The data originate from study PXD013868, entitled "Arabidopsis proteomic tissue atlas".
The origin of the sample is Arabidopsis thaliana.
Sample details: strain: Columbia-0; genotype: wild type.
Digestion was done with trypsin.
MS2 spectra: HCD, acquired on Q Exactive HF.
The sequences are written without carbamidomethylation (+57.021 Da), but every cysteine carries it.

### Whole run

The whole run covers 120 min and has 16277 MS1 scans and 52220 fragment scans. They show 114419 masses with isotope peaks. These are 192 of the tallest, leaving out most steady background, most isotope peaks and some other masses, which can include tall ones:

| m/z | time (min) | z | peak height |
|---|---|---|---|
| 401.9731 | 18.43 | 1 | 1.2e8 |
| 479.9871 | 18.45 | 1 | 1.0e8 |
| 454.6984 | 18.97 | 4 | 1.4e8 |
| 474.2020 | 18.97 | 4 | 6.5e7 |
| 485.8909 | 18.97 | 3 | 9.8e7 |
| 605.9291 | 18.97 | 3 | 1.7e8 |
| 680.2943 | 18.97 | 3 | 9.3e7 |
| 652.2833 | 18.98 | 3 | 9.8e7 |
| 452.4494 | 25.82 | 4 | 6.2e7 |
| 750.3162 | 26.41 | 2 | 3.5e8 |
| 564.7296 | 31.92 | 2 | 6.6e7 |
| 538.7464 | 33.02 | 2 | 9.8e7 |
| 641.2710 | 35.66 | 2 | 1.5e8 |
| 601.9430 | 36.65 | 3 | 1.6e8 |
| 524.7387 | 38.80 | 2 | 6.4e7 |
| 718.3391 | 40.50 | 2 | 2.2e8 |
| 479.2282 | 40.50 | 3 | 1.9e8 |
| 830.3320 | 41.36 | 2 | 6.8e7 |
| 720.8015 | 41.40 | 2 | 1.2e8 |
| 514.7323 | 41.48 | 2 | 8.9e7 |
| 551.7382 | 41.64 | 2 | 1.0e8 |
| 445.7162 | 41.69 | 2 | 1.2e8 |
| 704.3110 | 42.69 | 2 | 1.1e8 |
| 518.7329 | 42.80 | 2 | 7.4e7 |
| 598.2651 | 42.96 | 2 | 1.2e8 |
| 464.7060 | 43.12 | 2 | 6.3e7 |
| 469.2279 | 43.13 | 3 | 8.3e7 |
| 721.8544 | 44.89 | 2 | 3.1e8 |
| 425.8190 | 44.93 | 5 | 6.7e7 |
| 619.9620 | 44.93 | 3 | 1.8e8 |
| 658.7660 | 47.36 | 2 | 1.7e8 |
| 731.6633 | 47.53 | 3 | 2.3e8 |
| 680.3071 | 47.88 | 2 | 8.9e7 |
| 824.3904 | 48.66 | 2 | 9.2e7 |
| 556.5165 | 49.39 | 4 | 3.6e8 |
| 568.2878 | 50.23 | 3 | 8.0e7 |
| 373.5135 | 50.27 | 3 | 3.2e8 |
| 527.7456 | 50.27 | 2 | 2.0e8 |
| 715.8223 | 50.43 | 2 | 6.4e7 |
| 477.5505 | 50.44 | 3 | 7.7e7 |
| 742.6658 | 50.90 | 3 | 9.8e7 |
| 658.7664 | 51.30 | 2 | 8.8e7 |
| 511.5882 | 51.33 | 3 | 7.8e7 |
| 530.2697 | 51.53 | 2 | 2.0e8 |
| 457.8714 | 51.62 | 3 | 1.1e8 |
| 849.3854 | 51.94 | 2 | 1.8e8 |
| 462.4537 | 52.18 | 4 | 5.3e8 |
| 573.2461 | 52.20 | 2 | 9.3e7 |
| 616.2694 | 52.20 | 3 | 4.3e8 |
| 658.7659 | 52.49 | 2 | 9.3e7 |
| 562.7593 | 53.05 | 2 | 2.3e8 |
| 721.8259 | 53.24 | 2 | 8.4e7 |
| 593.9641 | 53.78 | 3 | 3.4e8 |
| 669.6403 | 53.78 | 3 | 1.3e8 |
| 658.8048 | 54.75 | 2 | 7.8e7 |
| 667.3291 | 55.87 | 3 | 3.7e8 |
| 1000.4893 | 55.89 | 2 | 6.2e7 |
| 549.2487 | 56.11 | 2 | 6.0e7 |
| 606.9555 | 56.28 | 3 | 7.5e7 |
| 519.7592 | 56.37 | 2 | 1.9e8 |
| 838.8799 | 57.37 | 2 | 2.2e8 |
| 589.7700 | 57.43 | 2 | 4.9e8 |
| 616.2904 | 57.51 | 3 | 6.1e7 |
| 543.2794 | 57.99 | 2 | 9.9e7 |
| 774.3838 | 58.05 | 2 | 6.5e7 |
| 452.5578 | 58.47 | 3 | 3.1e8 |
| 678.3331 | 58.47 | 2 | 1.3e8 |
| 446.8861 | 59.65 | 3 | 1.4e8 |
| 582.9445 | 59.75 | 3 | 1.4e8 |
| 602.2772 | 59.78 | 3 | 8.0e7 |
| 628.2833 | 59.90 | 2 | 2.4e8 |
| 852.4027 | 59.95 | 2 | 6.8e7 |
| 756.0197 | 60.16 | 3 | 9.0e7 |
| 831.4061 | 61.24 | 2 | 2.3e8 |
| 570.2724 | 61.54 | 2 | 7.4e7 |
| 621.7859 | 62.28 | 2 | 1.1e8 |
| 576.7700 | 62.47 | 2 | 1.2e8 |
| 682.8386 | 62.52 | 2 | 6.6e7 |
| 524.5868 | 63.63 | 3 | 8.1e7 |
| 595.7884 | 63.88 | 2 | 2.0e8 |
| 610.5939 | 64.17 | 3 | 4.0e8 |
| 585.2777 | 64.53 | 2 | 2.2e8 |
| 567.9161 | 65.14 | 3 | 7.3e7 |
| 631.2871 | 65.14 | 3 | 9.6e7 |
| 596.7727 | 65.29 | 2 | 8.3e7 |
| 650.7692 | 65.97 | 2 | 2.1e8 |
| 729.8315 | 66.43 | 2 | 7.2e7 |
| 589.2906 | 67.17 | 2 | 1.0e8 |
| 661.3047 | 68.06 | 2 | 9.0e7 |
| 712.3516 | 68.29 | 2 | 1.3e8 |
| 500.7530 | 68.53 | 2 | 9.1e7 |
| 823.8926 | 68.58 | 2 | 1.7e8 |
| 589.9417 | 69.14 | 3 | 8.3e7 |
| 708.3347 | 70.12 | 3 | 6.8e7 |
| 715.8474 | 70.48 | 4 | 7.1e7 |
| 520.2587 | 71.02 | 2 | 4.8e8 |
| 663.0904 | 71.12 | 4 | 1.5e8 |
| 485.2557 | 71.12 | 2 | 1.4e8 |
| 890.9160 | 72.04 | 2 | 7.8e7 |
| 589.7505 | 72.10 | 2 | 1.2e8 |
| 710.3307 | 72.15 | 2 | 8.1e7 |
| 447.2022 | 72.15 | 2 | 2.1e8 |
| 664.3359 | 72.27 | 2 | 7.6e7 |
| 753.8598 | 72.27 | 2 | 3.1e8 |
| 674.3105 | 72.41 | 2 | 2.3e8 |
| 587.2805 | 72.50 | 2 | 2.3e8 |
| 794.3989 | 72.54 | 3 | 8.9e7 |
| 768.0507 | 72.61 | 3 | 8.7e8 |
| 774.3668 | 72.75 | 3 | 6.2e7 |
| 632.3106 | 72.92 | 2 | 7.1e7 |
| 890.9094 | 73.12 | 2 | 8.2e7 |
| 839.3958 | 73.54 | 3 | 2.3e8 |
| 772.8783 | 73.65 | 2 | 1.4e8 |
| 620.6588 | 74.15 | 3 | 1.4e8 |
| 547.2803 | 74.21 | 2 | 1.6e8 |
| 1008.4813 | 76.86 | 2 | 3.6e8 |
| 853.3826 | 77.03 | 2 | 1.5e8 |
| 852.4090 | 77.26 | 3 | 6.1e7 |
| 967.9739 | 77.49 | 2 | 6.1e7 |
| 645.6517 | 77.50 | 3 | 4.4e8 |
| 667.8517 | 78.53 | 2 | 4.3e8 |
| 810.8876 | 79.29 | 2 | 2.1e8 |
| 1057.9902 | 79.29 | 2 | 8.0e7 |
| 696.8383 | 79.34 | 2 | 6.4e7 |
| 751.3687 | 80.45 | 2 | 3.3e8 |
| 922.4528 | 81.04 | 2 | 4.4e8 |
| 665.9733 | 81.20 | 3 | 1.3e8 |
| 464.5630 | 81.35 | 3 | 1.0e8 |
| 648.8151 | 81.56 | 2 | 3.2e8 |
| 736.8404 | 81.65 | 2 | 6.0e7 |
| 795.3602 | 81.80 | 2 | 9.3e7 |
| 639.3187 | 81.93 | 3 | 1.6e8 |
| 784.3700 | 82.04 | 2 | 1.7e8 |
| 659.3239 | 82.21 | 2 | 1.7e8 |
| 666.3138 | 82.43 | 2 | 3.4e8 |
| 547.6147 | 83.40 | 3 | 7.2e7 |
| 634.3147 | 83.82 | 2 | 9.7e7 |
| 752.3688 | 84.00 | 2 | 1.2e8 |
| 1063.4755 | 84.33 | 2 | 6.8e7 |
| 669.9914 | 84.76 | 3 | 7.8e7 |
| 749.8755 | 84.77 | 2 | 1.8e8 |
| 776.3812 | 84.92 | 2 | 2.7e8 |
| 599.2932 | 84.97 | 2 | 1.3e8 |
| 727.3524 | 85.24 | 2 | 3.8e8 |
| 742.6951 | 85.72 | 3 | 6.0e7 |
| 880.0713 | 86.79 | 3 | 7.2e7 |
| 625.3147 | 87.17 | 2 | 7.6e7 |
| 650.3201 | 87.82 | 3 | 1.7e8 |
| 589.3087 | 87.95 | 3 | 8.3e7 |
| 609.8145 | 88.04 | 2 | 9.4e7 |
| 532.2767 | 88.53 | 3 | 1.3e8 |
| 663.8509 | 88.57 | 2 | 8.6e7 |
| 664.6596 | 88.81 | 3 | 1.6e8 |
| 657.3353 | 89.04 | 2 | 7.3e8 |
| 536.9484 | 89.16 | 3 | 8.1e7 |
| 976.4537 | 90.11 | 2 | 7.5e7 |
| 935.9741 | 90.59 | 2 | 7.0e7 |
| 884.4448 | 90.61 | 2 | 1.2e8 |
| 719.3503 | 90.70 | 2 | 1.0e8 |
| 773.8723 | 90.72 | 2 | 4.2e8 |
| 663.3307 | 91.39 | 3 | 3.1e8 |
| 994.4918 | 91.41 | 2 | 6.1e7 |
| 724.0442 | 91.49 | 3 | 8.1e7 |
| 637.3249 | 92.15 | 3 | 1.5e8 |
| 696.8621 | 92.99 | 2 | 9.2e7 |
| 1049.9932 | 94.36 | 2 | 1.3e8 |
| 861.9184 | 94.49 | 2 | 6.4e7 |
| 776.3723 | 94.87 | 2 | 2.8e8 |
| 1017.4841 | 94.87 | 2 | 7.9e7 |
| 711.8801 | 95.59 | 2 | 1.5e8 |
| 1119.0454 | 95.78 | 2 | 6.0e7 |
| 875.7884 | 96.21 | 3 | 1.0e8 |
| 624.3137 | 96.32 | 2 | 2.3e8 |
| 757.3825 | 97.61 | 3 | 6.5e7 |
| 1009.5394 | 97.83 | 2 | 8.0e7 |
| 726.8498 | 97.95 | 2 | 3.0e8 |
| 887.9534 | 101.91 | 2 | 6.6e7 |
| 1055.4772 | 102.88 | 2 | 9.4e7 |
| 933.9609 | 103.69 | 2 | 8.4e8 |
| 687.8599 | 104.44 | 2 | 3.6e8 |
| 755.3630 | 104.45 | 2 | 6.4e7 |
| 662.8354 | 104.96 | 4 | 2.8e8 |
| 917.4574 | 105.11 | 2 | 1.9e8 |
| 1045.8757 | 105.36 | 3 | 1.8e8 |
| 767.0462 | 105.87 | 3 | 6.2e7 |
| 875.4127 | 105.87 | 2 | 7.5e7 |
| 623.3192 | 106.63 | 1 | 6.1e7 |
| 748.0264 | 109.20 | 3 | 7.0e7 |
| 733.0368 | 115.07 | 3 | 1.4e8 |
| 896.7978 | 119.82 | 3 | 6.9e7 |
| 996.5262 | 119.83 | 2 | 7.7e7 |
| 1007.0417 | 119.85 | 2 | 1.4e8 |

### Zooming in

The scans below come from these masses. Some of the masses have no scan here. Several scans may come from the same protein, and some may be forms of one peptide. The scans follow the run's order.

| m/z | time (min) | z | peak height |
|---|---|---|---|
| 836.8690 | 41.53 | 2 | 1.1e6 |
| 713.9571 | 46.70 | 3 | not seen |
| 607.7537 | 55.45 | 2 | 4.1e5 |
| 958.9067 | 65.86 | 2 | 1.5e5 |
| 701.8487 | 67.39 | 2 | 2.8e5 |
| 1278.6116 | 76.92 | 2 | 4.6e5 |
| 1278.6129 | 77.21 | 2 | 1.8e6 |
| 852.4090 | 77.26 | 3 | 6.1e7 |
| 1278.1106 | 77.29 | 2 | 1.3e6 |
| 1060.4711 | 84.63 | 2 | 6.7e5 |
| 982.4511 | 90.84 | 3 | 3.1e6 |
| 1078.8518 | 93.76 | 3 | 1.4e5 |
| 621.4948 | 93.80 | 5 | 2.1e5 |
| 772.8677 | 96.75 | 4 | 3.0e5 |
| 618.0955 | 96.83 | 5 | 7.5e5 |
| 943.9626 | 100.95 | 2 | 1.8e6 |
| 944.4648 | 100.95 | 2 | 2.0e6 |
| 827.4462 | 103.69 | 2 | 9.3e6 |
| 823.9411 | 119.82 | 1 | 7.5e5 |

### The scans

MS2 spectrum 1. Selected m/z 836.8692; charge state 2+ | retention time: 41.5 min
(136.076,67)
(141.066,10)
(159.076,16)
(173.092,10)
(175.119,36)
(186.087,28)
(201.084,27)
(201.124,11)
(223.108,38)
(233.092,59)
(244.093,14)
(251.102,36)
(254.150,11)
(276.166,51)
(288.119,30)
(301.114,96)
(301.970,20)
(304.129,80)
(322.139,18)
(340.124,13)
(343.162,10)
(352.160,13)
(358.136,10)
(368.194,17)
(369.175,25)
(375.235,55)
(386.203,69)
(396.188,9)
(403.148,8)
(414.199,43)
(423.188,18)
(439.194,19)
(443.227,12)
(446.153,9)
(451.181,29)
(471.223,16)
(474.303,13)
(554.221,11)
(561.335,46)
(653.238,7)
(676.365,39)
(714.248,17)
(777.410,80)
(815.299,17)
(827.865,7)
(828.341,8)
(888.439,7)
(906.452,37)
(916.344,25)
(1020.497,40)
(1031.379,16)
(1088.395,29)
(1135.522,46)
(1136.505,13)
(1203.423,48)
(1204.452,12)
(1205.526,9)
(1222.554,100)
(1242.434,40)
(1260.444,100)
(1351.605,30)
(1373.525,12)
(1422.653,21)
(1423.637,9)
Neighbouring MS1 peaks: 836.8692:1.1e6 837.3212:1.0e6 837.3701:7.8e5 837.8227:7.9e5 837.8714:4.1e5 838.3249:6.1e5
Likeliest peptide: YSAESDNETDSVVTR, confident, 99%
From: K(+) efflux antiporter 4 (KEA4, Q9ZUN3)
Fragment matches:
(136.076,67) "Y immonium"
(141.066,10) "internal SA-H2O"
(159.076,16) "internal SA"
(173.092,10) "unassigned"
(175.119,36) "y1"
(186.087,28) "unassigned"
(201.084,27) "unassigned"
(201.124,11) "internal VT"
(223.108,38) "a2"
(233.092,59) "b2-H2O"
(244.093,14) "internal NE"
(251.102,36) "b2"
(254.150,11) "unassigned"
(276.166,51) "y2"
(288.119,30) "internal SAE"
(301.114,96) "unassigned"
(301.970,20) "unassigned"
(304.129,80) "b3-H2O"
(322.139,18) "b3"
(340.124,13) "unassigned"
(343.162,10) "unassigned"
(352.160,13) "unassigned"
(358.136,10) "unassigned"
(368.194,17) "unassigned"
(369.175,25) "unassigned"
(375.235,55) "y3"
(386.203,69) "unassigned"
(396.188,9) "unassigned"
(403.148,8) "internal AESD"
(414.199,43) "unassigned"
(423.188,18) "a4"
(439.194,19) "unassigned"
(443.227,12) "unassigned"
(446.153,9) "internal ESDN"
(451.181,29) "b4"
(471.223,16) "unassigned"
(474.303,13) "y4"
(554.221,11) "unassigned"
(561.335,46) "y5"
(653.238,7) "b6"
(676.365,39) "y6"
(714.248,17) "unassigned"
(777.410,80) "y7"
(815.299,17) "unassigned"
(827.865,7) "prec-H2O++"
(828.341,8) "unassigned"
(888.439,7) "y8-H2O"
(906.452,37) "y8"
(916.344,25) "unassigned"
(1020.497,40) "y9"
(1031.379,16) "unassigned"
(1088.395,29) "unassigned"
(1135.522,46) "y10"
(1136.505,13) "unassigned"
(1203.423,48) "unassigned"
(1204.452,12) "unassigned"
(1205.526,9) "y11-NH3"
(1222.554,100) "y11"
(1242.434,40) "unassigned"
(1260.444,100) "unassigned"
(1351.605,30) "y12"
(1373.525,12) "unassigned"
(1422.653,21) "unassigned"
(1423.637,9) "unassigned"

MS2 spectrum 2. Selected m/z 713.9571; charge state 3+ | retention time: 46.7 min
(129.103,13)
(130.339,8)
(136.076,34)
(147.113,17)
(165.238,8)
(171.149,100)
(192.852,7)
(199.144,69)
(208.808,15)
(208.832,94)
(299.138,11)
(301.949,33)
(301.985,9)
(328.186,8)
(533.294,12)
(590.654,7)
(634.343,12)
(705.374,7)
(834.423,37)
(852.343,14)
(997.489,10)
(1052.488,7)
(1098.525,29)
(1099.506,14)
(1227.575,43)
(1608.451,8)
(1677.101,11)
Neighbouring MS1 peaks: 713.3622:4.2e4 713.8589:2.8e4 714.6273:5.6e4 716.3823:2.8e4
Likeliest peptide: unknown
Part of the spectrum fits: VVETYEATSAEVK, 2+, precursor 713.36. Ions: y1 147.113, b2 199.144, b3 328.186, y5 533.294, y6 634.343, y7 705.374, y8 834.423, y9 997.489, y10 1098.525, y11 1227.575

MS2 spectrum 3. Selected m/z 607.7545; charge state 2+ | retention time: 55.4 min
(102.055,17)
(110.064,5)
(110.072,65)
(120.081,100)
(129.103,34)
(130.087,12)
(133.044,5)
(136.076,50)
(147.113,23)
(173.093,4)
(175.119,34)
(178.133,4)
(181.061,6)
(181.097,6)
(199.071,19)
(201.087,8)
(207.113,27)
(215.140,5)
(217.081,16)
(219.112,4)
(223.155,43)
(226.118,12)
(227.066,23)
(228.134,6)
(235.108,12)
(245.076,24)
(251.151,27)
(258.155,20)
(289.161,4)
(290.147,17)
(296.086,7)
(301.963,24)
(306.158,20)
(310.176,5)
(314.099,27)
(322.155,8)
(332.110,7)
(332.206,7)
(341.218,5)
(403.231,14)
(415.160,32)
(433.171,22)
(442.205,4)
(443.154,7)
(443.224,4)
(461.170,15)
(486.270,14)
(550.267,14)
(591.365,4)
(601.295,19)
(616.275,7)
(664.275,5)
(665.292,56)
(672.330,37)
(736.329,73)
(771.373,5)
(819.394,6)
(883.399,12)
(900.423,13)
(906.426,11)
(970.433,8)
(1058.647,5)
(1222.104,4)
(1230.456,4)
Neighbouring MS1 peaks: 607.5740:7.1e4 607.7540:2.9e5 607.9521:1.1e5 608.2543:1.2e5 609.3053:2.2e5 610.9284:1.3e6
Likeliest peptide: EDSFADM[Oxidation]IDR, confident, 99%
From: K(+) efflux antiporter 4 (KEA4, Q9ZUN3)
Fragment matches:
(102.055,17) "a1"
(110.064,5) "unassigned"
(110.072,65) "unassigned"
(120.081,100) "F immonium"
(129.103,34) "unassigned"
(130.087,12) "unassigned"
(133.044,5) "unassigned"
(136.076,50) "unassigned"
(147.113,23) "unassigned"
(173.093,4) "unassigned"
(175.119,34) "y1"
(178.133,4) "unassigned"
(181.061,6) "unassigned"
(181.097,6) "unassigned"
(199.071,19) "unassigned"
(201.087,8) "unassigned"
(207.113,27) "internal SF-CO"
(215.140,5) "unassigned"
(217.081,16) "a2"
(219.112,4) "internal FA"
(223.155,43) "unassigned"
(226.118,12) "unassigned"
(227.066,23) "b2-H2O"
(228.134,6) "unassigned"
(235.108,12) "internal SF"
(245.076,24) "b2"
(251.151,27) "unassigned"
(258.155,20) "unassigned"
(289.161,4) "unassigned"
(290.147,17) "y2"
(296.086,7) "unassigned"
(301.963,24) "unassigned"
(306.158,20) "unassigned"
(310.176,5) "unassigned"
(314.099,27) "b3-H2O"
(322.155,8) "unassigned"
(332.110,7) "b3"
(332.206,7) "unassigned"
(341.218,5) "unassigned"
(403.231,14) "y3"
(415.160,32) "unassigned"
(433.171,22) "unassigned"
(442.205,4) "y7++"
(443.154,7) "unassigned"
(443.224,4) "unassigned"
(461.170,15) "b4-H2O"
(486.270,14) "y4-CH4SO"
(550.267,14) "y4"
(591.365,4) "unassigned"
(601.295,19) "y5-CH4SO"
(616.275,7) "unassigned"
(664.275,5) "unassigned"
(665.292,56) "y5"
(672.330,37) "y6-CH4SO"
(736.329,73) "y6"
(771.373,5) "unassigned"
(819.394,6) "unassigned"
(883.399,12) "y7"
(900.423,13) "unassigned"
(906.426,11) "unassigned"
(970.433,8) "y8"
(1058.647,5) "unassigned"
(1222.104,4) "unassigned"
(1230.456,4) "unassigned"

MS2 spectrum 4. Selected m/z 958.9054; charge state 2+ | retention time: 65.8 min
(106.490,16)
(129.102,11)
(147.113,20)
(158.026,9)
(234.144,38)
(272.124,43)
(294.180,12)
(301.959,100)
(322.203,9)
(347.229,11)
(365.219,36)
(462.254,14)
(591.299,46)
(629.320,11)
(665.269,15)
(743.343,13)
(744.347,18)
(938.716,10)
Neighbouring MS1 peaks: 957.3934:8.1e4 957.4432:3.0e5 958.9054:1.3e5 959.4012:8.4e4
Likeliest peptide: GDVMNM[Oxidation]NGDYNVEDLSK, likely, 75%; GDVM[Oxidation]NMNGDYNVEDLSK, unlikely, 15%
From: Putative cyclin-D7-1 (CYCD7-1, Q9LZM0)
Fragment matches (first sequence):
(106.490,16) "unassigned"
(129.102,11) "y1-H2O"
(147.113,20) "y1"
(158.026,9) "unassigned"
(234.144,38) "y2"
(272.124,43) "b3"
(294.180,12) "unassigned"
(301.959,100) "unassigned"
(322.203,9) "unassigned"
(347.229,11) "y3"
(365.219,36) "unassigned"
(462.254,14) "y4"
(591.299,46) "y5"
(629.320,11) "unassigned"
(665.269,15) "unassigned"
(743.343,13) "unassigned"
(744.347,18) "unassigned"
(938.716,10) "unassigned"

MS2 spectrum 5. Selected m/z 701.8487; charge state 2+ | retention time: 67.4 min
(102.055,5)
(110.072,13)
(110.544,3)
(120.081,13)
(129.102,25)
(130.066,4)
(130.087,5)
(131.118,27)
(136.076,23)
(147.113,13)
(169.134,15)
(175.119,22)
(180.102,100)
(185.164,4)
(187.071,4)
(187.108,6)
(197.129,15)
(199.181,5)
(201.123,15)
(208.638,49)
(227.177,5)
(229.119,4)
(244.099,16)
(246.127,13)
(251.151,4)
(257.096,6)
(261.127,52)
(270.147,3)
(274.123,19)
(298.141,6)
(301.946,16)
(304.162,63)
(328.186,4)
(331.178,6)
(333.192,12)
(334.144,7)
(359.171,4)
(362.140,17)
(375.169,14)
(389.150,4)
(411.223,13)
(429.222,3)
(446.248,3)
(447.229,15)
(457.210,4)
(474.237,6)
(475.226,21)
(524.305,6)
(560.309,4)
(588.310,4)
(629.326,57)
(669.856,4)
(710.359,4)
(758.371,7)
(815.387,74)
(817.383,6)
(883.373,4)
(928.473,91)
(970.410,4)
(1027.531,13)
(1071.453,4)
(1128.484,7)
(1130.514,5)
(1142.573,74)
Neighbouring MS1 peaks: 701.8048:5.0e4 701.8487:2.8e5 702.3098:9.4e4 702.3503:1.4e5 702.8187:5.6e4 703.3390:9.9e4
Likeliest peptide: IM[Oxidation]N[Deamidated]VLGEPIDER, probable, 95%
From: ATP synthase subunit beta-1, mitochondrial (At5g08670, P83483) (or a close relative)
Fragment matches:
(102.055,5) "E immonium"
(110.072,13) "unassigned"
(110.544,3) "unassigned"
(120.081,13) "unassigned"
(129.102,25) "unassigned"
(130.066,4) "unassigned"
(130.087,5) "unassigned"
(131.118,27) "unassigned"
(136.076,23) "unassigned"
(147.113,13) "unassigned"
(169.134,15) "unassigned"
(175.119,22) "y1"
(180.102,100) "unassigned"
(185.164,4) "unassigned"
(187.071,4) "internal GE"
(187.108,6) "unassigned"
(197.129,15) "b2-CH4SO"
(199.181,5) "unassigned"
(201.123,15) "internal ID-CO"
(208.638,49) "unassigned"
(227.177,5) "unassigned"
(229.119,4) "internal ID"
(244.099,16) "unassigned"
(246.127,13) "unassigned"
(251.151,4) "unassigned"
(257.096,6) "unassigned"
(261.127,52) "b2"
(270.147,3) "unassigned"
(274.123,19) "unassigned"
(298.141,6) "unassigned"
(301.946,16) "unassigned"
(304.162,63) "y2"
(328.186,4) "internal N[Deamidated]VL"
(331.178,6) "unassigned"
(333.192,12) "unassigned"
(334.144,7) "unassigned"
(359.171,4) "unassigned"
(362.140,17) "internal M[Oxidation]N[Deamidated]V"
(375.169,14) "unassigned"
(389.150,4) "unassigned"
(411.223,13) "b4-CH4SO"
(429.222,3) "unassigned"
(446.248,3) "unassigned"
(447.229,15) "a4"
(457.210,4) "b4-H2O"
(474.237,6) "unassigned"
(475.226,21) "b4"
(524.305,6) "b5-CH4SO"
(560.309,4) "a5"
(588.310,4) "b5"
(629.326,57) "y5"
(669.856,4) "unassigned"
(710.359,4) "unassigned"
(758.371,7) "y6"
(815.387,74) "y7"
(817.383,6) "unassigned"
(883.373,4) "unassigned"
(928.473,91) "y8"
(970.410,4) "unassigned"
(1027.531,13) "y9"
(1071.453,4) "unassigned"
(1128.484,7) "unassigned"
(1130.514,5) "unassigned"
(1142.573,74) "y10"

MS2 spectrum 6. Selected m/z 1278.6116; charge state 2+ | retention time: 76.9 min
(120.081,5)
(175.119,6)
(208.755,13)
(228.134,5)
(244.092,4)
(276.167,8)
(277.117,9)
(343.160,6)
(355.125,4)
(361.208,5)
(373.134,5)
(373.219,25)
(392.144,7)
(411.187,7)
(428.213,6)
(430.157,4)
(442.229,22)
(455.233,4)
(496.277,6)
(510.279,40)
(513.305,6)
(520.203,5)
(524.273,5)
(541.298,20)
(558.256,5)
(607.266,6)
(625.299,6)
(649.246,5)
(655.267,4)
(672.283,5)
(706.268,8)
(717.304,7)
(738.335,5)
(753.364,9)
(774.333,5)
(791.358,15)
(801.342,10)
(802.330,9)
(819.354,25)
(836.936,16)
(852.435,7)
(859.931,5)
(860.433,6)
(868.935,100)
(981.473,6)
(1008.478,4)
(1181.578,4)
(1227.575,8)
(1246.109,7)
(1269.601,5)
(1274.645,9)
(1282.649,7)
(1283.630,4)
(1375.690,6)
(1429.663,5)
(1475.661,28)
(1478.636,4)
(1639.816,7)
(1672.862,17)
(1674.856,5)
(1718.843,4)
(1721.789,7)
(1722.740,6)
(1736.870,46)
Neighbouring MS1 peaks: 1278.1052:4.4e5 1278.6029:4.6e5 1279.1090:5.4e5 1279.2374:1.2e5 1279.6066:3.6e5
Likeliest peptide: FEDQEGLPPIM[Oxidation]TSLEVQDHPTR as its M+1 isotope, confident, 99%
From: ATP synthase subunit beta-1, mitochondrial (At5g08670, P83483) (or a close relative)
Fragment matches:
(120.081,5) "F immonium"
(175.119,6) "y1"
(208.755,13) "unassigned"
(228.134,5) "internal VQ"
(244.092,4) "internal DQ"
(276.167,8) "y2"
(277.117,9) "b2"
(343.160,6) "internal VQD"
(355.125,4) "internal EDQ-H2O"
(361.208,5) "unassigned"
(373.134,5) "internal EDQ"
(373.219,25) "y3"
(392.144,7) "b3"
(411.187,7) "unassigned"
(428.213,6) "internal QEGL"
(430.157,4) "internal DQEG"
(442.229,22) "unassigned"
(455.233,4) "internal PPIM[Oxidation]"
(496.277,6) "unassigned"
(510.279,40) "y4"
(513.305,6) "unassigned"
(520.203,5) "b4"
(524.273,5) "unassigned"
(541.298,20) "unassigned"
(558.256,5) "unassigned"
(607.266,6) "unassigned"
(625.299,6) "y5"
(649.246,5) "b5"
(655.267,4) "unassigned"
(672.283,5) "unassigned"
(706.268,8) "b6"
(717.304,7) "unassigned"
(738.335,5) "unassigned"
(753.364,9) "y6"
(774.333,5) "unassigned"
(791.358,15) "a7"
(801.342,10) "b7-H2O"
(802.330,9) "b7-NH3"
(819.354,25) "b7"
(836.936,16) "y15-CH4SO++"
(852.435,7) "y7"
(859.931,5) "y15-H2O++"
(860.433,6) "y15-NH3++"
(868.935,100) "y15++"
(981.473,6) "y8"
(1008.478,4) "unassigned"
(1181.578,4) "y10"
(1227.575,8) "unassigned"
(1246.109,7) "prec-CH4SO++"
(1269.601,5) "prec-NH3++"
(1274.645,9) "unassigned"
(1282.649,7) "y11"
(1283.630,4) "unassigned"
(1375.690,6) "unassigned"
(1429.663,5) "y12"
(1475.661,28) "unassigned"
(1478.636,4) "unassigned"
(1639.816,7) "y14"
(1672.862,17) "y15-CH4SO"
(1674.856,5) "unassigned"
(1718.843,4) "y15-H2O"
(1721.789,7) "unassigned"
(1722.740,6) "unassigned"
(1736.870,46) "y15"

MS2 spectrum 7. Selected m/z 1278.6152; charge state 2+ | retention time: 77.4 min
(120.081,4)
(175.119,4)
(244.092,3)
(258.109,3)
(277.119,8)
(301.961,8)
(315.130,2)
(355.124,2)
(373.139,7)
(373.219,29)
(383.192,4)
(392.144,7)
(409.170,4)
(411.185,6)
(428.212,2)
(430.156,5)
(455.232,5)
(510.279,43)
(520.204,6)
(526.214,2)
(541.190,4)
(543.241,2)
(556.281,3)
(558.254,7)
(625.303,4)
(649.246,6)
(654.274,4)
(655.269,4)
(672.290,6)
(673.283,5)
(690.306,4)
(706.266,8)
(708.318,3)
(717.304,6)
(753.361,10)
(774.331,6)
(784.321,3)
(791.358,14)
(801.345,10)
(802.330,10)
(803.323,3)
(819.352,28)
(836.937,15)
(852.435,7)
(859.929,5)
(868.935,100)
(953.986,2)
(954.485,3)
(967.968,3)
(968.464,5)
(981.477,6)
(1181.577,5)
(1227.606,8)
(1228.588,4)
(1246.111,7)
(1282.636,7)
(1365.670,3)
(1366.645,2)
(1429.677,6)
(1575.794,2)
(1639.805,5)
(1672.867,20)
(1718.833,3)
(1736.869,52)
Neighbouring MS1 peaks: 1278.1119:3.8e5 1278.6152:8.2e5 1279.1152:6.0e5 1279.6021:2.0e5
Likeliest peptide: FEDQEGLPPIM[Oxidation]TSLEVQDHPTR as its M+1 isotope, confident, 99%
From: ATP synthase subunit beta-1, mitochondrial (At5g08670, P83483) (or a close relative)
Fragment matches:
(120.081,4) "F immonium"
(175.119,4) "y1"
(244.092,3) "internal DQ"
(258.109,3) "internal QE"
(277.119,8) "b2"
(301.961,8) "unassigned"
(315.130,2) "internal QEG"
(355.124,2) "unassigned"
(373.139,7) "unassigned"
(373.219,29) "y3"
(383.192,4) "unassigned"
(392.144,7) "b3"
(409.170,4) "unassigned"
(411.185,6) "unassigned"
(428.212,2) "internal QEGL"
(430.156,5) "internal DQEG"
(455.232,5) "internal PPIM[Oxidation]"
(510.279,43) "y4"
(520.204,6) "b4"
(526.214,2) "unassigned"
(541.190,4) "unassigned"
(543.241,2) "unassigned"
(556.281,3) "internal PPIM[Oxidation]T"
(558.254,7) "unassigned"
(625.303,4) "y5"
(649.246,6) "b5"
(654.274,4) "unassigned"
(655.269,4) "unassigned"
(672.290,6) "unassigned"
(673.283,5) "unassigned"
(690.306,4) "unassigned"
(706.266,8) "b6"
(708.318,3) "unassigned"
(717.304,6) "unassigned"
(753.361,10) "y6"
(774.331,6) "unassigned"
(784.321,3) "unassigned"
(791.358,14) "a7"
(801.345,10) "b7-H2O"
(802.330,10) "b7-NH3"
(803.323,3) "unassigned"
(819.352,28) "b7"
(836.937,15) "y15-CH4SO++"
(852.435,7) "y7"
(859.929,5) "y15-H2O++"
(868.935,100) "y15++"
(953.986,2) "y17++"
(954.485,3) "y17++ isotope"
(967.968,3) "unassigned"
(968.464,5) "unassigned"
(981.477,6) "y8"
(1181.577,5) "y10"
(1227.606,8) "unassigned"
(1228.588,4) "unassigned"
(1246.111,7) "prec-CH4SO++"
(1282.636,7) "y11"
(1365.670,3) "y12-CH4SO"
(1366.645,2) "unassigned"
(1429.677,6) "y12"
(1575.794,2) "unassigned"
(1639.805,5) "y14"
(1672.867,20) "y15-CH4SO"
(1718.833,3) "y15-H2O"
(1736.869,52) "y15"

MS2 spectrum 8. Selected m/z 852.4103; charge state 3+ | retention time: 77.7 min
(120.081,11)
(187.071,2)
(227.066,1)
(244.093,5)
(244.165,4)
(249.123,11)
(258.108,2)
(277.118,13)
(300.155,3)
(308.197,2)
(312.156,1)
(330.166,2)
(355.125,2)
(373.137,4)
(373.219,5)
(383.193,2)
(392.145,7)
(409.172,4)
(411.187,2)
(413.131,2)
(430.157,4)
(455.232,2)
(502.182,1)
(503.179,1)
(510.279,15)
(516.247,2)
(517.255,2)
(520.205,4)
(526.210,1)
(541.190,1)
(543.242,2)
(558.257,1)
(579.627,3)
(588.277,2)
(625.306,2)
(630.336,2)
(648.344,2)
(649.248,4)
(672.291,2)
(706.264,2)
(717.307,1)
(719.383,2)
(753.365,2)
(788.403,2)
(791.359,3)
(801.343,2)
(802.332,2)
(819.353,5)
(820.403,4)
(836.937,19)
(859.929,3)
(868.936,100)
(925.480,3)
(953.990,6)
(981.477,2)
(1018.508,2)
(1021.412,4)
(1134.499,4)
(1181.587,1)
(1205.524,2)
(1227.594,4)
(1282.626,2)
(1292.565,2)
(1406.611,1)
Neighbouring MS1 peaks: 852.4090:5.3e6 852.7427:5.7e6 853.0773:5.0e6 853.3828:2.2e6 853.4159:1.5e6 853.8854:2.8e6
Likeliest peptide: FEDQEGLPPIM[Oxidation]TSLEVQDHPTR, confident, 99%
From: ATP synthase subunit beta-1, mitochondrial (At5g08670, P83483) (or a close relative)
Fragment matches:
(120.081,11) "F immonium"
(187.071,2) "internal EG"
(227.066,1) "unassigned"
(244.093,5) "internal DQ"
(244.165,4) "unassigned"
(249.123,11) "a2"
(258.108,2) "internal QE"
(277.118,13) "b2"
(300.155,3) "internal EGL"
(308.197,2) "internal LPP"
(312.156,1) "internal SLE-H2O"
(330.166,2) "internal SLE"
(355.125,2) "internal EDQ-H2O"
(373.137,4) "internal EDQ"
(373.219,5) "y3"
(383.193,2) "unassigned"
(392.145,7) "b3"
(409.172,4) "unassigned"
(411.187,2) "unassigned"
(413.131,2) "unassigned"
(430.157,4) "internal DQEG"
(455.232,2) "internal PPIM[Oxidation]"
(502.182,1) "internal EDQE"
(503.179,1) "b4-NH3"
(510.279,15) "y4"
(516.247,2) "unassigned"
(517.255,2) "unassigned"
(520.205,4) "b4"
(526.210,1) "unassigned"
(541.190,1) "unassigned"
(543.242,2) "unassigned"
(558.257,1) "unassigned"
(579.627,3) "unassigned"
(588.277,2) "unassigned"
(625.306,2) "y5"
(630.336,2) "unassigned"
(648.344,2) "unassigned"
(649.248,4) "b5"
(672.291,2) "unassigned"
(706.264,2) "b6"
(717.307,1) "unassigned"
(719.383,2) "unassigned"
(753.365,2) "y6"
(788.403,2) "unassigned"
(791.359,3) "a7"
(801.343,2) "b7-H2O"
(802.332,2) "b7-NH3"
(819.353,5) "b7"
(820.403,4) "y14++"
(836.937,19) "y15-CH4SO++"
(859.929,3) "y15-H2O++"
(868.936,100) "y15++"
(925.480,3) "y16++"
(953.990,6) "y17++"
(981.477,2) "y8"
(1018.508,2) "y18++"
(1021.412,4) "unassigned"
(1134.499,4) "unassigned"
(1181.587,1) "y10"
(1205.524,2) "unassigned"
(1227.594,4) "unassigned"
(1282.626,2) "y11"
(1292.565,2) "unassigned"
(1406.611,1) "unassigned"

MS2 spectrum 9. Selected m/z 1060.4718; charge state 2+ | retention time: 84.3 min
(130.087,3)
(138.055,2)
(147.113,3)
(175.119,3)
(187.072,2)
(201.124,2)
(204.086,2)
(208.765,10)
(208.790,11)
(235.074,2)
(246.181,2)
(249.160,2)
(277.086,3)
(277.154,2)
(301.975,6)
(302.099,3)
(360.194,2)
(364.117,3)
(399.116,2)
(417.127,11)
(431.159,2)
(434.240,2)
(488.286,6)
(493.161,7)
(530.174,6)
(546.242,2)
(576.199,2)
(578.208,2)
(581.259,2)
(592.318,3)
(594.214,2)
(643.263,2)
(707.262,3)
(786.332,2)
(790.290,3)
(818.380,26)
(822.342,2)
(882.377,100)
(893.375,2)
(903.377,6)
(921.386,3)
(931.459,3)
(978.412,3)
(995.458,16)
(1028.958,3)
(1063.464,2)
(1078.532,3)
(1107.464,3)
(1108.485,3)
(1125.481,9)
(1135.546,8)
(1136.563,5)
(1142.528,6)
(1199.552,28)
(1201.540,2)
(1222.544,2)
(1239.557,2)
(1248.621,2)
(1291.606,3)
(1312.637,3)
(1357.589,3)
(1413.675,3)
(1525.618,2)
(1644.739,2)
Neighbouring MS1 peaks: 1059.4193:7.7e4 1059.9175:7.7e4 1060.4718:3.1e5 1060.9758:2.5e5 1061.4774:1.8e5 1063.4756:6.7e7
Likeliest peptide: DVSM[Oxidation]EETLGFIPGM[Oxidation]ENYR, confident, 99%
From: Flavonol-3-O-rhamnosyltransferase (UGT78D1, Q9S9P6)
Fragment matches:
(130.087,3) "unassigned"
(138.055,2) "unassigned"
(147.113,3) "unassigned"
(175.119,3) "y1"
(187.072,2) "unassigned"
(201.124,2) "unassigned"
(204.086,2) "unassigned"
(208.765,10) "unassigned"
(208.790,11) "unassigned"
(235.074,2) "internal SM[Oxidation]"
(246.181,2) "unassigned"
(249.160,2) "unassigned"
(277.086,3) "internal M[Oxidation]E"
(277.154,2) "unassigned"
(301.975,6) "unassigned"
(302.099,3) "unassigned"
(360.194,2) "unassigned"
(364.117,3) "internal SM[Oxidation]E"
(399.116,2) "unassigned"
(417.127,11) "unassigned"
(431.159,2) "b4-H2O"
(434.240,2) "unassigned"
(488.286,6) "unassigned"
(493.161,7) "internal SM[Oxidation]EE"
(530.174,6) "unassigned"
(546.242,2) "unassigned"
(576.199,2) "unassigned"
(578.208,2) "b5"
(581.259,2) "y4"
(592.318,3) "unassigned"
(594.214,2) "unassigned"
(643.263,2) "unassigned"
(707.262,3) "b6"
(786.332,2) "unassigned"
(790.290,3) "b7-H2O"
(818.380,26) "y7-CH4SO"
(822.342,2) "unassigned"
(882.377,100) "y7"
(893.375,2) "unassigned"
(903.377,6) "b8-H2O"
(921.386,3) "b8"
(931.459,3) "y8-CH4SO"
(978.412,3) "b9"
(995.458,16) "y8"
(1028.958,3) "unassigned"
(1063.464,2) "unassigned"
(1078.532,3) "y9-CH4SO"
(1107.464,3) "b10-H2O"
(1108.485,3) "unassigned"
(1125.481,9) "b10"
(1135.546,8) "y10-CH4SO"
(1136.563,5) "unassigned"
(1142.528,6) "y9"
(1199.552,28) "y10"
(1201.540,2) "unassigned"
(1222.544,2) "unassigned"
(1239.557,2) "unassigned"
(1248.621,2) "unassigned"
(1291.606,3) "unassigned"
(1312.637,3) "y11"
(1357.589,3) "unassigned"
(1413.675,3) "y12"
(1525.618,2) "unassigned"
(1644.739,2) "unassigned"

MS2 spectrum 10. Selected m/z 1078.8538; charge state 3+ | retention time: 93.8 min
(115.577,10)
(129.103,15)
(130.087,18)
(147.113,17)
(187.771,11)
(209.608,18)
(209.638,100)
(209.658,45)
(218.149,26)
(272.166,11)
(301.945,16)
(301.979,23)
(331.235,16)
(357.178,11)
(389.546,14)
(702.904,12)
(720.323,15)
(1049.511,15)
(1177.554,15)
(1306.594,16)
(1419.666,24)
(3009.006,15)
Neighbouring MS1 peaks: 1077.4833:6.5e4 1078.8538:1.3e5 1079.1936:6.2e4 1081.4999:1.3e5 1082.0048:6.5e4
Likeliest peptide: MLQGPDGDITITNDGATILEQM[Oxidation]DVDNQIAK as its M+2 isotope, possible, 55%
From: T-complex protein 1 subunit epsilon (CCT5, O04450), if the peptide is right
Fragment matches:
(115.577,10) "unassigned"
(129.103,15) "y1-H2O"
(130.087,18) "y1-NH3"
(147.113,17) "y1"
(187.771,11) "unassigned"
(209.608,18) "unassigned"
(209.638,100) "unassigned"
(209.658,45) "unassigned"
(218.149,26) "y2"
(272.166,11) "unassigned"
(301.945,16) "unassigned"
(301.979,23) "unassigned"
(331.235,16) "y3"
(357.178,11) "unassigned"
(389.546,14) "unassigned"
(702.904,12) "unassigned"
(720.323,15) "unassigned"
(1049.511,15) "unassigned"
(1177.554,15) "y10"
(1306.594,16) "y11"
(1419.666,24) "y12"
(3009.006,15) "unassigned"

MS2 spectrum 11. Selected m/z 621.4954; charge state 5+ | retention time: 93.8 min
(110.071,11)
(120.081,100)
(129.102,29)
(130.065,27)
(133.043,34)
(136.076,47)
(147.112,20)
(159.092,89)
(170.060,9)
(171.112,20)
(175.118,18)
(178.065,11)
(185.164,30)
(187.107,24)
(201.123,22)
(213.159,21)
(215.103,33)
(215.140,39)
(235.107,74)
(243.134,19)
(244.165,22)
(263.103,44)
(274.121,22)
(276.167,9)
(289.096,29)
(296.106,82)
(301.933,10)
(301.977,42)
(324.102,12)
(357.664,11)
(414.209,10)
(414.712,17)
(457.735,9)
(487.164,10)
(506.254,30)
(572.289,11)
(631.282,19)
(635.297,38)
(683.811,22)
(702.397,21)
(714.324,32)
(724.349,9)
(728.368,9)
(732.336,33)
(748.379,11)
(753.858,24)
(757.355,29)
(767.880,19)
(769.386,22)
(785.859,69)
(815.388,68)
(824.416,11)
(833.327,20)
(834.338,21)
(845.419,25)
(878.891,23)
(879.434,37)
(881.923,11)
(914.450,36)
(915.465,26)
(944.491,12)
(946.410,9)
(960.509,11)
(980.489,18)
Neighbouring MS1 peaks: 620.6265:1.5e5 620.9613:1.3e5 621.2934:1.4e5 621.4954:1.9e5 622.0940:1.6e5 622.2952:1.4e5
Likeliest peptide: CKDVGATLVICQWGFDDEANHLLM[Oxidation]HR as its M+2 isotope, probable, 90%
From: T-complex protein 1 subunit epsilon (CCT5, O04450)
Fragment matches:
(110.071,11) "H immonium"
(120.081,100) "F immonium"
(129.102,29) "unassigned"
(130.065,27) "unassigned"
(133.043,34) "a1"
(136.076,47) "unassigned"
(147.112,20) "unassigned"
(159.092,89) "W immonium"
(170.060,9) "unassigned"
(171.112,20) "unassigned"
(175.118,18) "y1"
(178.065,11) "unassigned"
(185.164,30) "unassigned"
(187.107,24) "unassigned"
(201.123,22) "unassigned"
(213.159,21) "unassigned"
(215.103,33) "unassigned"
(215.140,39) "unassigned"
(235.107,74) "unassigned"
(243.134,19) "unassigned"
(244.165,22) "unassigned"
(263.103,44) "unassigned"
(274.121,22) "unassigned"
(276.167,9) "unassigned"
(289.096,29) "unassigned"
(296.106,82) "unassigned"
(301.933,10) "unassigned"
(301.977,42) "unassigned"
(324.102,12) "unassigned"
(357.664,11) "b7-H2O++"
(414.209,10) "b8-H2O++"
(414.712,17) "b8-H2O++ isotope"
(457.735,9) "unassigned"
(487.164,10) "unassigned"
(506.254,30) "unassigned"
(572.289,11) "y4"
(631.282,19) "b6"
(635.297,38) "unassigned"
(683.811,22) "y11++"
(702.397,21) "unassigned"
(714.324,32) "b7-H2O"
(724.349,9) "unassigned"
(728.368,9) "unassigned"
(732.336,33) "b7"
(748.379,11) "unassigned"
(753.858,24) "y13-CH4SO++"
(757.355,29) "y12++"
(767.880,19) "unassigned"
(769.386,22) "unassigned"
(785.859,69) "y13++"
(815.388,68) "unassigned"
(824.416,11) "unassigned"
(833.327,20) "unassigned"
(834.338,21) "unassigned"
(845.419,25) "b8"
(878.891,23) "y14++"
(879.434,37) "unassigned"
(881.923,11) "unassigned"
(914.450,36) "unassigned"
(915.465,26) "unassigned"
(944.491,12) "b9"
(946.410,9) "unassigned"
(960.509,11) "unassigned"
(980.489,18) "unassigned"

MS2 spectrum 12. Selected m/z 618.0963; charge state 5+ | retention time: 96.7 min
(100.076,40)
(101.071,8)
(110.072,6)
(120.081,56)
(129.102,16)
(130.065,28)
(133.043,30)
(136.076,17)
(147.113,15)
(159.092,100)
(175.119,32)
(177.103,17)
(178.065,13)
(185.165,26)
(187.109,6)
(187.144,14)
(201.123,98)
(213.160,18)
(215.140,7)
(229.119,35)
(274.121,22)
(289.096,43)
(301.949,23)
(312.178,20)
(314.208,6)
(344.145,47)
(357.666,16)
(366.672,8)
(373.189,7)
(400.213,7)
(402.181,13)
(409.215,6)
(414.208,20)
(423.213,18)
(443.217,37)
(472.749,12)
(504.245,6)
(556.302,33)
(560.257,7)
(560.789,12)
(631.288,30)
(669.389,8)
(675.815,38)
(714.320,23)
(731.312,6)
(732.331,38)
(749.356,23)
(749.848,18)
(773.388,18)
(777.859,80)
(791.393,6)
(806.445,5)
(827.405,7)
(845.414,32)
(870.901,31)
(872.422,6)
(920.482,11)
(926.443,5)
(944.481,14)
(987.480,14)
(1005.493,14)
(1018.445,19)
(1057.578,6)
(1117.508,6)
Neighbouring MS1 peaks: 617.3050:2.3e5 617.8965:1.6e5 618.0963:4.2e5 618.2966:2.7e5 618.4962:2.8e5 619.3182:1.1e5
Likeliest peptide: CKDVGATLVICQWGFDDEANHLLMHR as its M+1 isotope, confident, 98%
From: T-complex protein 1 subunit epsilon (CCT5, O04450)
Fragment matches:
(100.076,40) "unassigned"
(101.071,8) "Q immonium"
(110.072,6) "H immonium"
(120.081,56) "F immonium"
(129.102,16) "unassigned"
(130.065,28) "unassigned"
(133.043,30) "a1"
(136.076,17) "unassigned"
(147.113,15) "unassigned"
(159.092,100) "W immonium"
(175.119,32) "y1"
(177.103,17) "unassigned"
(178.065,13) "unassigned"
(185.165,26) "internal LV-CO"
(187.109,6) "unassigned"
(187.144,14) "internal TL-CO"
(201.123,98) "unassigned"
(213.160,18) "internal LV"
(215.140,7) "internal TL"
(229.119,35) "unassigned"
(274.121,22) "internal IC"
(289.096,43) "internal CQ"
(301.949,23) "unassigned"
(312.178,20) "y2"
(314.208,6) "internal TLV"
(344.145,47) "unassigned"
(357.666,16) "b7-H2O++"
(366.672,8) "b7++"
(373.189,7) "internal VIC"
(400.213,7) "unassigned"
(402.181,13) "internal ICQ"
(409.215,6) "unassigned"
(414.208,20) "b8-H2O++"
(423.213,18) "b8++"
(443.217,37) "y3"
(472.749,12) "b9++"
(504.245,6) "unassigned"
(556.302,33) "y4"
(560.257,7) "b5"
(560.789,12) "y9++"
(631.288,30) "b6"
(669.389,8) "y5"
(675.815,38) "y11++"
(714.320,23) "b7-H2O"
(731.312,6) "unassigned"
(732.331,38) "b7"
(749.356,23) "y12++"
(749.848,18) "unassigned"
(773.388,18) "unassigned"
(777.859,80) "y13++"
(791.393,6) "unassigned"
(806.445,5) "y6"
(827.405,7) "b8-H2O"
(845.414,32) "b8"
(870.901,31) "y14++"
(872.422,6) "unassigned"
(920.482,11) "y7"
(926.443,5) "unassigned"
(944.481,14) "b9"
(987.480,14) "unassigned"
(1005.493,14) "unassigned"
(1018.445,19) "unassigned"
(1057.578,6) "b10"
(1117.508,6) "unassigned"

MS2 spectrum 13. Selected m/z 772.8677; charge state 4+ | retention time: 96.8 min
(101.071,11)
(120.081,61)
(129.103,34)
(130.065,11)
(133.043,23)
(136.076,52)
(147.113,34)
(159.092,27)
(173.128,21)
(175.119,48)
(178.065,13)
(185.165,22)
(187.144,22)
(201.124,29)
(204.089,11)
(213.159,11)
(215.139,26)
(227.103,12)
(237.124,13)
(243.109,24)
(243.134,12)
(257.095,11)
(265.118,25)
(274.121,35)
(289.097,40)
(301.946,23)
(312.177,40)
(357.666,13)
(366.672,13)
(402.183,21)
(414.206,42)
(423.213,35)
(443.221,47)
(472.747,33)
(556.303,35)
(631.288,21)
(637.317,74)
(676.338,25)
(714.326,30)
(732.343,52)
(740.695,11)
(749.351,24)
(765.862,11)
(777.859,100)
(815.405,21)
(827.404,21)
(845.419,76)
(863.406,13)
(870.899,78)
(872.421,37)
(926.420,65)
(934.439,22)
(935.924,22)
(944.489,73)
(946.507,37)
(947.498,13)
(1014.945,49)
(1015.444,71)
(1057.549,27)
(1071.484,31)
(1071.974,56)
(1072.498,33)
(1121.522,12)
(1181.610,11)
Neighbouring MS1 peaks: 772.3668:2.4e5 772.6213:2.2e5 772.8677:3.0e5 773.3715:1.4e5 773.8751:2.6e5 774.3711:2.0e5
Likeliest peptide: CKDVGATLVICQWGFDDEANHLLMHR as its M+3 isotope, probable, 85%
From: T-complex protein 1 subunit epsilon (CCT5, O04450)
Fragment matches:
(101.071,11) "Q immonium"
(120.081,61) "F immonium"
(129.103,34) "unassigned"
(130.065,11) "unassigned"
(133.043,23) "a1"
(136.076,52) "unassigned"
(147.113,34) "unassigned"
(159.092,27) "W immonium"
(173.128,21) "unassigned"
(175.119,48) "y1"
(178.065,13) "unassigned"
(185.165,22) "internal LV-CO"
(187.144,22) "internal TL-CO"
(201.124,29) "unassigned"
(204.089,11) "unassigned"
(213.159,11) "internal LV"
(215.139,26) "internal TL"
(227.103,12) "unassigned"
(237.124,13) "unassigned"
(243.109,24) "unassigned"
(243.134,12) "unassigned"
(257.095,11) "unassigned"
(265.118,25) "unassigned"
(274.121,35) "internal IC"
(289.097,40) "internal CQ"
(301.946,23) "unassigned"
(312.177,40) "y2"
(357.666,13) "b7-H2O++"
(366.672,13) "b7++"
(402.183,21) "internal ICQ"
(414.206,42) "b8-H2O++"
(423.213,35) "b8++"
(443.221,47) "y3"
(472.747,33) "b9++"
(556.303,35) "y4"
(631.288,21) "b6"
(637.317,74) "unassigned"
(676.338,25) "unassigned"
(714.326,30) "b7-H2O"
(732.343,52) "unassigned"
(740.695,11) "unassigned"
(749.351,24) "y12++"
(765.862,11) "unassigned"
(777.859,100) "y13++"
(815.405,21) "unassigned"
(827.404,21) "b8-H2O"
(845.419,76) "b8"
(863.406,13) "unassigned"
(870.899,78) "y14++"
(872.421,37) "unassigned"
(926.420,65) "y15-NH3++"
(934.439,22) "unassigned"
(935.924,22) "unassigned"
(944.489,73) "b9"
(946.507,37) "unassigned"
(947.498,13) "unassigned"
(1014.945,49) "y16++"
(1015.444,71) "y16++ isotope"
(1057.549,27) "unassigned"
(1071.484,31) "y17++"
(1071.974,56) "unassigned"
(1072.498,33) "unassigned"
(1121.522,12) "unassigned"
(1181.610,11) "unassigned"

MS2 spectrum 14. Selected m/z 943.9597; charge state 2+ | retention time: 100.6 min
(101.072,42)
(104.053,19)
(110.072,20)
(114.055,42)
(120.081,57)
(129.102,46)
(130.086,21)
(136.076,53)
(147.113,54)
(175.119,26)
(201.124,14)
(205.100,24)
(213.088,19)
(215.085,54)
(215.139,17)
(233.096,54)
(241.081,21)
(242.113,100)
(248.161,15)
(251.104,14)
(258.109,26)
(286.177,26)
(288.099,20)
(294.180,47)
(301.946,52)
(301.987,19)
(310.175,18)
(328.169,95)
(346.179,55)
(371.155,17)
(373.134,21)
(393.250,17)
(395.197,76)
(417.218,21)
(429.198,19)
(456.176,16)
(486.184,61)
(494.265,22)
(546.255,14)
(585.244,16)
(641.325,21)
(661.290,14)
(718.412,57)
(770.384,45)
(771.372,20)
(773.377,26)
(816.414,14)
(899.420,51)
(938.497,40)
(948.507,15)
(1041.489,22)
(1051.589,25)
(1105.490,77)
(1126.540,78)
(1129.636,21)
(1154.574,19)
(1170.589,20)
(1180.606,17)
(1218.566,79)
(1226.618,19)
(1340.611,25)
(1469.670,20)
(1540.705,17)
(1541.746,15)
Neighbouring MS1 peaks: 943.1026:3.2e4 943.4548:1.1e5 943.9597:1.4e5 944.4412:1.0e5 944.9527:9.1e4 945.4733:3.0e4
Likeliest peptide: QENTSFELGYPDIFVK, probable, 90%
From: hypothetical protein (AT9943_LOCUS5836, A0A7G2E9V7)
Fragment matches:
(101.072,42) "a1"
(104.053,19) "unassigned"
(110.072,20) "unassigned"
(114.055,42) "unassigned"
(120.081,57) "F immonium"
(129.102,46) "y1-H2O"
(130.086,21) "y1-NH3"
(136.076,53) "Y immonium"
(147.113,54) "y1"
(175.119,26) "unassigned"
(201.124,14) "unassigned"
(205.100,24) "unassigned"
(213.088,19) "unassigned"
(215.085,54) "unassigned"
(215.139,17) "unassigned"
(233.096,54) "unassigned"
(241.081,21) "b2-NH3"
(242.113,100) "unassigned"
(248.161,15) "unassigned"
(251.104,14) "unassigned"
(258.109,26) "b2"
(286.177,26) "unassigned"
(288.099,20) "unassigned"
(294.180,47) "unassigned"
(301.946,52) "unassigned"
(301.987,19) "unassigned"
(310.175,18) "unassigned"
(328.169,95) "unassigned"
(346.179,55) "unassigned"
(371.155,17) "unassigned"
(373.134,21) "unassigned"
(393.250,17) "y3"
(395.197,76) "unassigned"
(417.218,21) "unassigned"
(429.198,19) "unassigned"
(456.176,16) "b4-NH3"
(486.184,61) "unassigned"
(494.265,22) "unassigned"
(546.255,14) "unassigned"
(585.244,16) "unassigned"
(641.325,21) "unassigned"
(661.290,14) "unassigned"
(718.412,57) "y6"
(770.384,45) "unassigned"
(771.372,20) "unassigned"
(773.377,26) "unassigned"
(816.414,14) "unassigned"
(899.420,51) "unassigned"
(938.497,40) "y8"
(948.507,15) "unassigned"
(1041.489,22) "unassigned"
(1051.589,25) "y9"
(1105.490,77) "unassigned"
(1126.540,78) "unassigned"
(1129.636,21) "unassigned"
(1154.574,19) "unassigned"
(1170.589,20) "unassigned"
(1180.606,17) "unassigned"
(1218.566,79) "unassigned"
(1226.618,19) "unassigned"
(1340.611,25) "unassigned"
(1469.670,20) "unassigned"
(1540.705,17) "unassigned"
(1541.746,15) "unassigned"
Probable second peptide in the scan: MTLAEDVNLEEFVM[Oxidation]TK, 2+, precursor 943.45. Ions: b2 233.096, y2 248.161, b3 346.179, y3 395.197, b4 417.218, y4 494.265, b5 546.255, b6 661.290, y7 899.420, y9 1126.540

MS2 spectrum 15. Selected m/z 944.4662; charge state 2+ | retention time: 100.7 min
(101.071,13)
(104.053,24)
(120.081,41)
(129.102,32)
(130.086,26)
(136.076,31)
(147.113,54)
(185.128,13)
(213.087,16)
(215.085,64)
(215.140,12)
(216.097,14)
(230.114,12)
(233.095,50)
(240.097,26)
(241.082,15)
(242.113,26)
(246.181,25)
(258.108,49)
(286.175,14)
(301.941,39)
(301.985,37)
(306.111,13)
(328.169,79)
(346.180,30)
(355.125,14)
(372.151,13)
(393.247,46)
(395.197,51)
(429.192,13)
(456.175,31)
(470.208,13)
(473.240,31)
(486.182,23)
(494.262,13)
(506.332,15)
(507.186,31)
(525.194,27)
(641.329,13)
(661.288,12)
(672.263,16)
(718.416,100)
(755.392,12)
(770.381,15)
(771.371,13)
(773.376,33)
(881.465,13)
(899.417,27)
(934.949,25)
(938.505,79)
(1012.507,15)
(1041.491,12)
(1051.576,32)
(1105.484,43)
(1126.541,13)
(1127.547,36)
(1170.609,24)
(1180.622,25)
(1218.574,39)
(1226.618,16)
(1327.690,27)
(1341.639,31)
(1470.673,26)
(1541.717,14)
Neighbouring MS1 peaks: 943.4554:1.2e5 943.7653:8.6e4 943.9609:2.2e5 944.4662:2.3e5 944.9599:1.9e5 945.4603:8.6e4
Likeliest peptide: QENTSFELGYPDIFVK as its M+1 isotope, confident, 99%
From: hypothetical protein (AT9943_LOCUS5836, A0A7G2E9V7)
Fragment matches:
(101.071,13) "a1"
(104.053,24) "unassigned"
(120.081,41) "F immonium"
(129.102,32) "y1-H2O"
(130.086,26) "y1-NH3"
(136.076,31) "Y immonium"
(147.113,54) "y1"
(185.128,13) "unassigned"
(213.087,16) "unassigned"
(215.085,64) "unassigned"
(215.140,12) "unassigned"
(216.097,14) "unassigned"
(230.114,12) "a2"
(233.095,50) "unassigned"
(240.097,26) "b2-H2O"
(241.082,15) "b2-NH3"
(242.113,26) "unassigned"
(246.181,25) "y2"
(258.108,49) "b2"
(286.175,14) "unassigned"
(301.941,39) "unassigned"
(301.985,37) "unassigned"
(306.111,13) "unassigned"
(328.169,79) "unassigned"
(346.180,30) "unassigned"
(355.125,14) "b3-NH3"
(372.151,13) "b3"
(393.247,46) "y3"
(395.197,51) "unassigned"
(429.192,13) "unassigned"
(456.175,31) "b4-NH3"
(470.208,13) "unassigned"
(473.240,31) "internal PDIF"
(486.182,23) "unassigned"
(494.262,13) "unassigned"
(506.332,15) "y4"
(507.186,31) "unassigned"
(525.194,27) "unassigned"
(641.329,13) "unassigned"
(661.288,12) "unassigned"
(672.263,16) "unassigned"
(718.416,100) "y6"
(755.392,12) "unassigned"
(770.381,15) "unassigned"
(771.371,13) "unassigned"
(773.376,33) "unassigned"
(881.465,13) "y7"
(899.417,27) "unassigned"
(934.949,25) "prec-H2O++"
(938.505,79) "y8"
(1012.507,15) "unassigned"
(1041.491,12) "unassigned"
(1051.576,32) "y9"
(1105.484,43) "unassigned"
(1126.541,13) "unassigned"
(1127.547,36) "unassigned"
(1170.609,24) "unassigned"
(1180.622,25) "y10"
(1218.574,39) "unassigned"
(1226.618,16) "unassigned"
(1327.690,27) "y11"
(1341.639,31) "unassigned"
(1470.673,26) "unassigned"
(1541.717,14) "unassigned"

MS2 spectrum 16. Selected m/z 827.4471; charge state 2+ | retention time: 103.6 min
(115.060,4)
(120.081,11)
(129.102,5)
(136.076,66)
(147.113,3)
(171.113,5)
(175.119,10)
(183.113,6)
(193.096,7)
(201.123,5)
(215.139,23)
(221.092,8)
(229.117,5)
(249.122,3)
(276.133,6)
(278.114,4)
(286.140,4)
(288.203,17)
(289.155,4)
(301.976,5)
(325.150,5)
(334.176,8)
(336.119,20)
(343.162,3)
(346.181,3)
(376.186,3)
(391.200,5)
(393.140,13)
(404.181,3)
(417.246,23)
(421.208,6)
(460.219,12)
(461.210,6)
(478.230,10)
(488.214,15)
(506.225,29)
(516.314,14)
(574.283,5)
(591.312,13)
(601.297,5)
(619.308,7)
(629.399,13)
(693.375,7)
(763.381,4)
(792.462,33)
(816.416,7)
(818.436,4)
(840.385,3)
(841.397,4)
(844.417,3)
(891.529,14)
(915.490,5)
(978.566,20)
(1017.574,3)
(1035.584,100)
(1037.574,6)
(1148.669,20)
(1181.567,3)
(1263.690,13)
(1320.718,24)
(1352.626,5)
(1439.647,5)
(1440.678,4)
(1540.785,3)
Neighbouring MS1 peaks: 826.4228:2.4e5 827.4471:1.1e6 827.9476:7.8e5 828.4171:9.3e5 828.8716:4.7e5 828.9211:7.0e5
Likeliest peptide: LGYGDIGSVYLVELR, confident, 99%
From: Serine/threonine-protein kinase AGC1-7 (AGC1-7, Q1PFB9)
Fragment matches:
(115.060,4) "unassigned"
(120.081,11) "unassigned"
(129.102,5) "unassigned"
(136.076,66) "Y immonium"
(147.113,3) "unassigned"
(171.113,5) "b2"
(175.119,10) "y1"
(183.113,6) "unassigned"
(193.096,7) "internal GY-CO"
(201.123,5) "internal DI-CO"
(215.139,23) "unassigned"
(221.092,8) "internal GY"
(229.117,5) "internal DI"
(249.122,3) "unassigned"
(276.133,6) "unassigned"
(278.114,4) "internal GYG"
(286.140,4) "internal GDI"
(288.203,17) "y2"
(289.155,4) "unassigned"
(301.976,5) "unassigned"
(325.150,5) "unassigned"
(334.176,8) "b3"
(336.119,20) "internal YGD"
(343.162,3) "internal GDIG"
(346.181,3) "unassigned"
(376.186,3) "unassigned"
(391.200,5) "b4"
(393.140,13) "internal GYGD"
(404.181,3) "unassigned"
(417.246,23) "y3"
(421.208,6) "unassigned"
(460.219,12) "unassigned"
(461.210,6) "unassigned"
(478.230,10) "a5"
(488.214,15) "b5-H2O"
(506.225,29) "b5"
(516.314,14) "y4"
(574.283,5) "unassigned"
(591.312,13) "a6"
(601.297,5) "b6-H2O"
(619.308,7) "b6"
(629.399,13) "y5"
(693.375,7) "unassigned"
(763.381,4) "unassigned"
(792.462,33) "y6"
(816.416,7) "unassigned"
(818.436,4) "prec-H2O++"
(840.385,3) "unassigned"
(841.397,4) "unassigned"
(844.417,3) "b9-H2O"
(891.529,14) "y7"
(915.490,5) "unassigned"
(978.566,20) "y8"
(1017.574,3) "y9-H2O"
(1035.584,100) "y9"
(1037.574,6) "unassigned"
(1148.669,20) "y10"
(1181.567,3) "unassigned"
(1263.690,13) "y11"
(1320.718,24) "y12"
(1352.626,5) "unassigned"
(1439.647,5) "unassigned"
(1440.678,4) "unassigned"
(1540.785,3) "unassigned"

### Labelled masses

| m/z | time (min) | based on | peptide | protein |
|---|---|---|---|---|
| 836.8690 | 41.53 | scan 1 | YSAESDNETDSVVTR | KEA4 |
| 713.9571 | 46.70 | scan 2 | unknown | - |
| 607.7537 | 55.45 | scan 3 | EDSFADM[Oxidation]IDR | KEA4 |
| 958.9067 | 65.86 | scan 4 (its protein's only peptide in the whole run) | GDVMNM[Oxidation]NGDYNVEDLSK (site uncertain) | CYCD7-1 (rests on one peptide) |
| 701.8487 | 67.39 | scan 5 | IM[Oxidation]N[Deamidated]VLGEPIDER | At5g08670 (or a close relative) |
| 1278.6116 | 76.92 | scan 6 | FEDQEGLPPIM[Oxidation]TSLEVQDHPTR as its M+1 isotope | At5g08670 (or a close relative) |
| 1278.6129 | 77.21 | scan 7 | FEDQEGLPPIM[Oxidation]TSLEVQDHPTR as its M+1 isotope | At5g08670 (or a close relative) |
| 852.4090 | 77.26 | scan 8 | FEDQEGLPPIM[Oxidation]TSLEVQDHPTR | At5g08670 (or a close relative) |
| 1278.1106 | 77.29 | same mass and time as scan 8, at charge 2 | FEDQEGLPPIM[Oxidation]TSLEVQDHPTR | At5g08670 (or a close relative) |
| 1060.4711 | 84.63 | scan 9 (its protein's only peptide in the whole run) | DVSM[Oxidation]EETLGFIPGM[Oxidation]ENYR | UGT78D1 (rests on one peptide) |
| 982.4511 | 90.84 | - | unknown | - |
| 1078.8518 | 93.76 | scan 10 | MLQGPDGDITITNDGATILEQM[Oxidation]DVDNQIAK as its M+2 isotope (uncertain) | CCT5, if the peptide is right |
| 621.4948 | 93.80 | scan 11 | CKDVGATLVICQWGFDDEANHLLM[Oxidation]HR as its M+2 isotope | CCT5 |
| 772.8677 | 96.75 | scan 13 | CKDVGATLVICQWGFDDEANHLLMHR as its M+3 isotope | CCT5 |
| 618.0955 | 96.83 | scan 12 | CKDVGATLVICQWGFDDEANHLLMHR as its M+1 isotope | CCT5 |
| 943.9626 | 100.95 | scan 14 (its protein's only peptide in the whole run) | QENTSFELGYPDIFVK | hypothetical protein (A0A7G2E9V7) (rests on one peptide) |
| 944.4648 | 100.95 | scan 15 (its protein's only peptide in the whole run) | QENTSFELGYPDIFVK as its M+1 isotope | hypothetical protein (A0A7G2E9V7) (rests on one peptide) |
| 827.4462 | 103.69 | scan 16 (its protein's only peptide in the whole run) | LGYGDIGSVYLVELR | AGC1-7 (rests on one peptide) |
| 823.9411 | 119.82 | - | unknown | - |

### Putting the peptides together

- Scans 1 and 3: 2 peptides of K(+) efflux antiporter 4 (KEA4, Q9ZUN3). These scans cover residues 35-49 and 67-76 of its 592 residues.
- Scans 5, 6, 7 and 8: 2 peptides of ATP synthase subunit beta-1, mitochondrial (At5g08670, P83483). These scans cover residues 98-119 and 169-180 of its 556 residues. Each could also come from a close relative.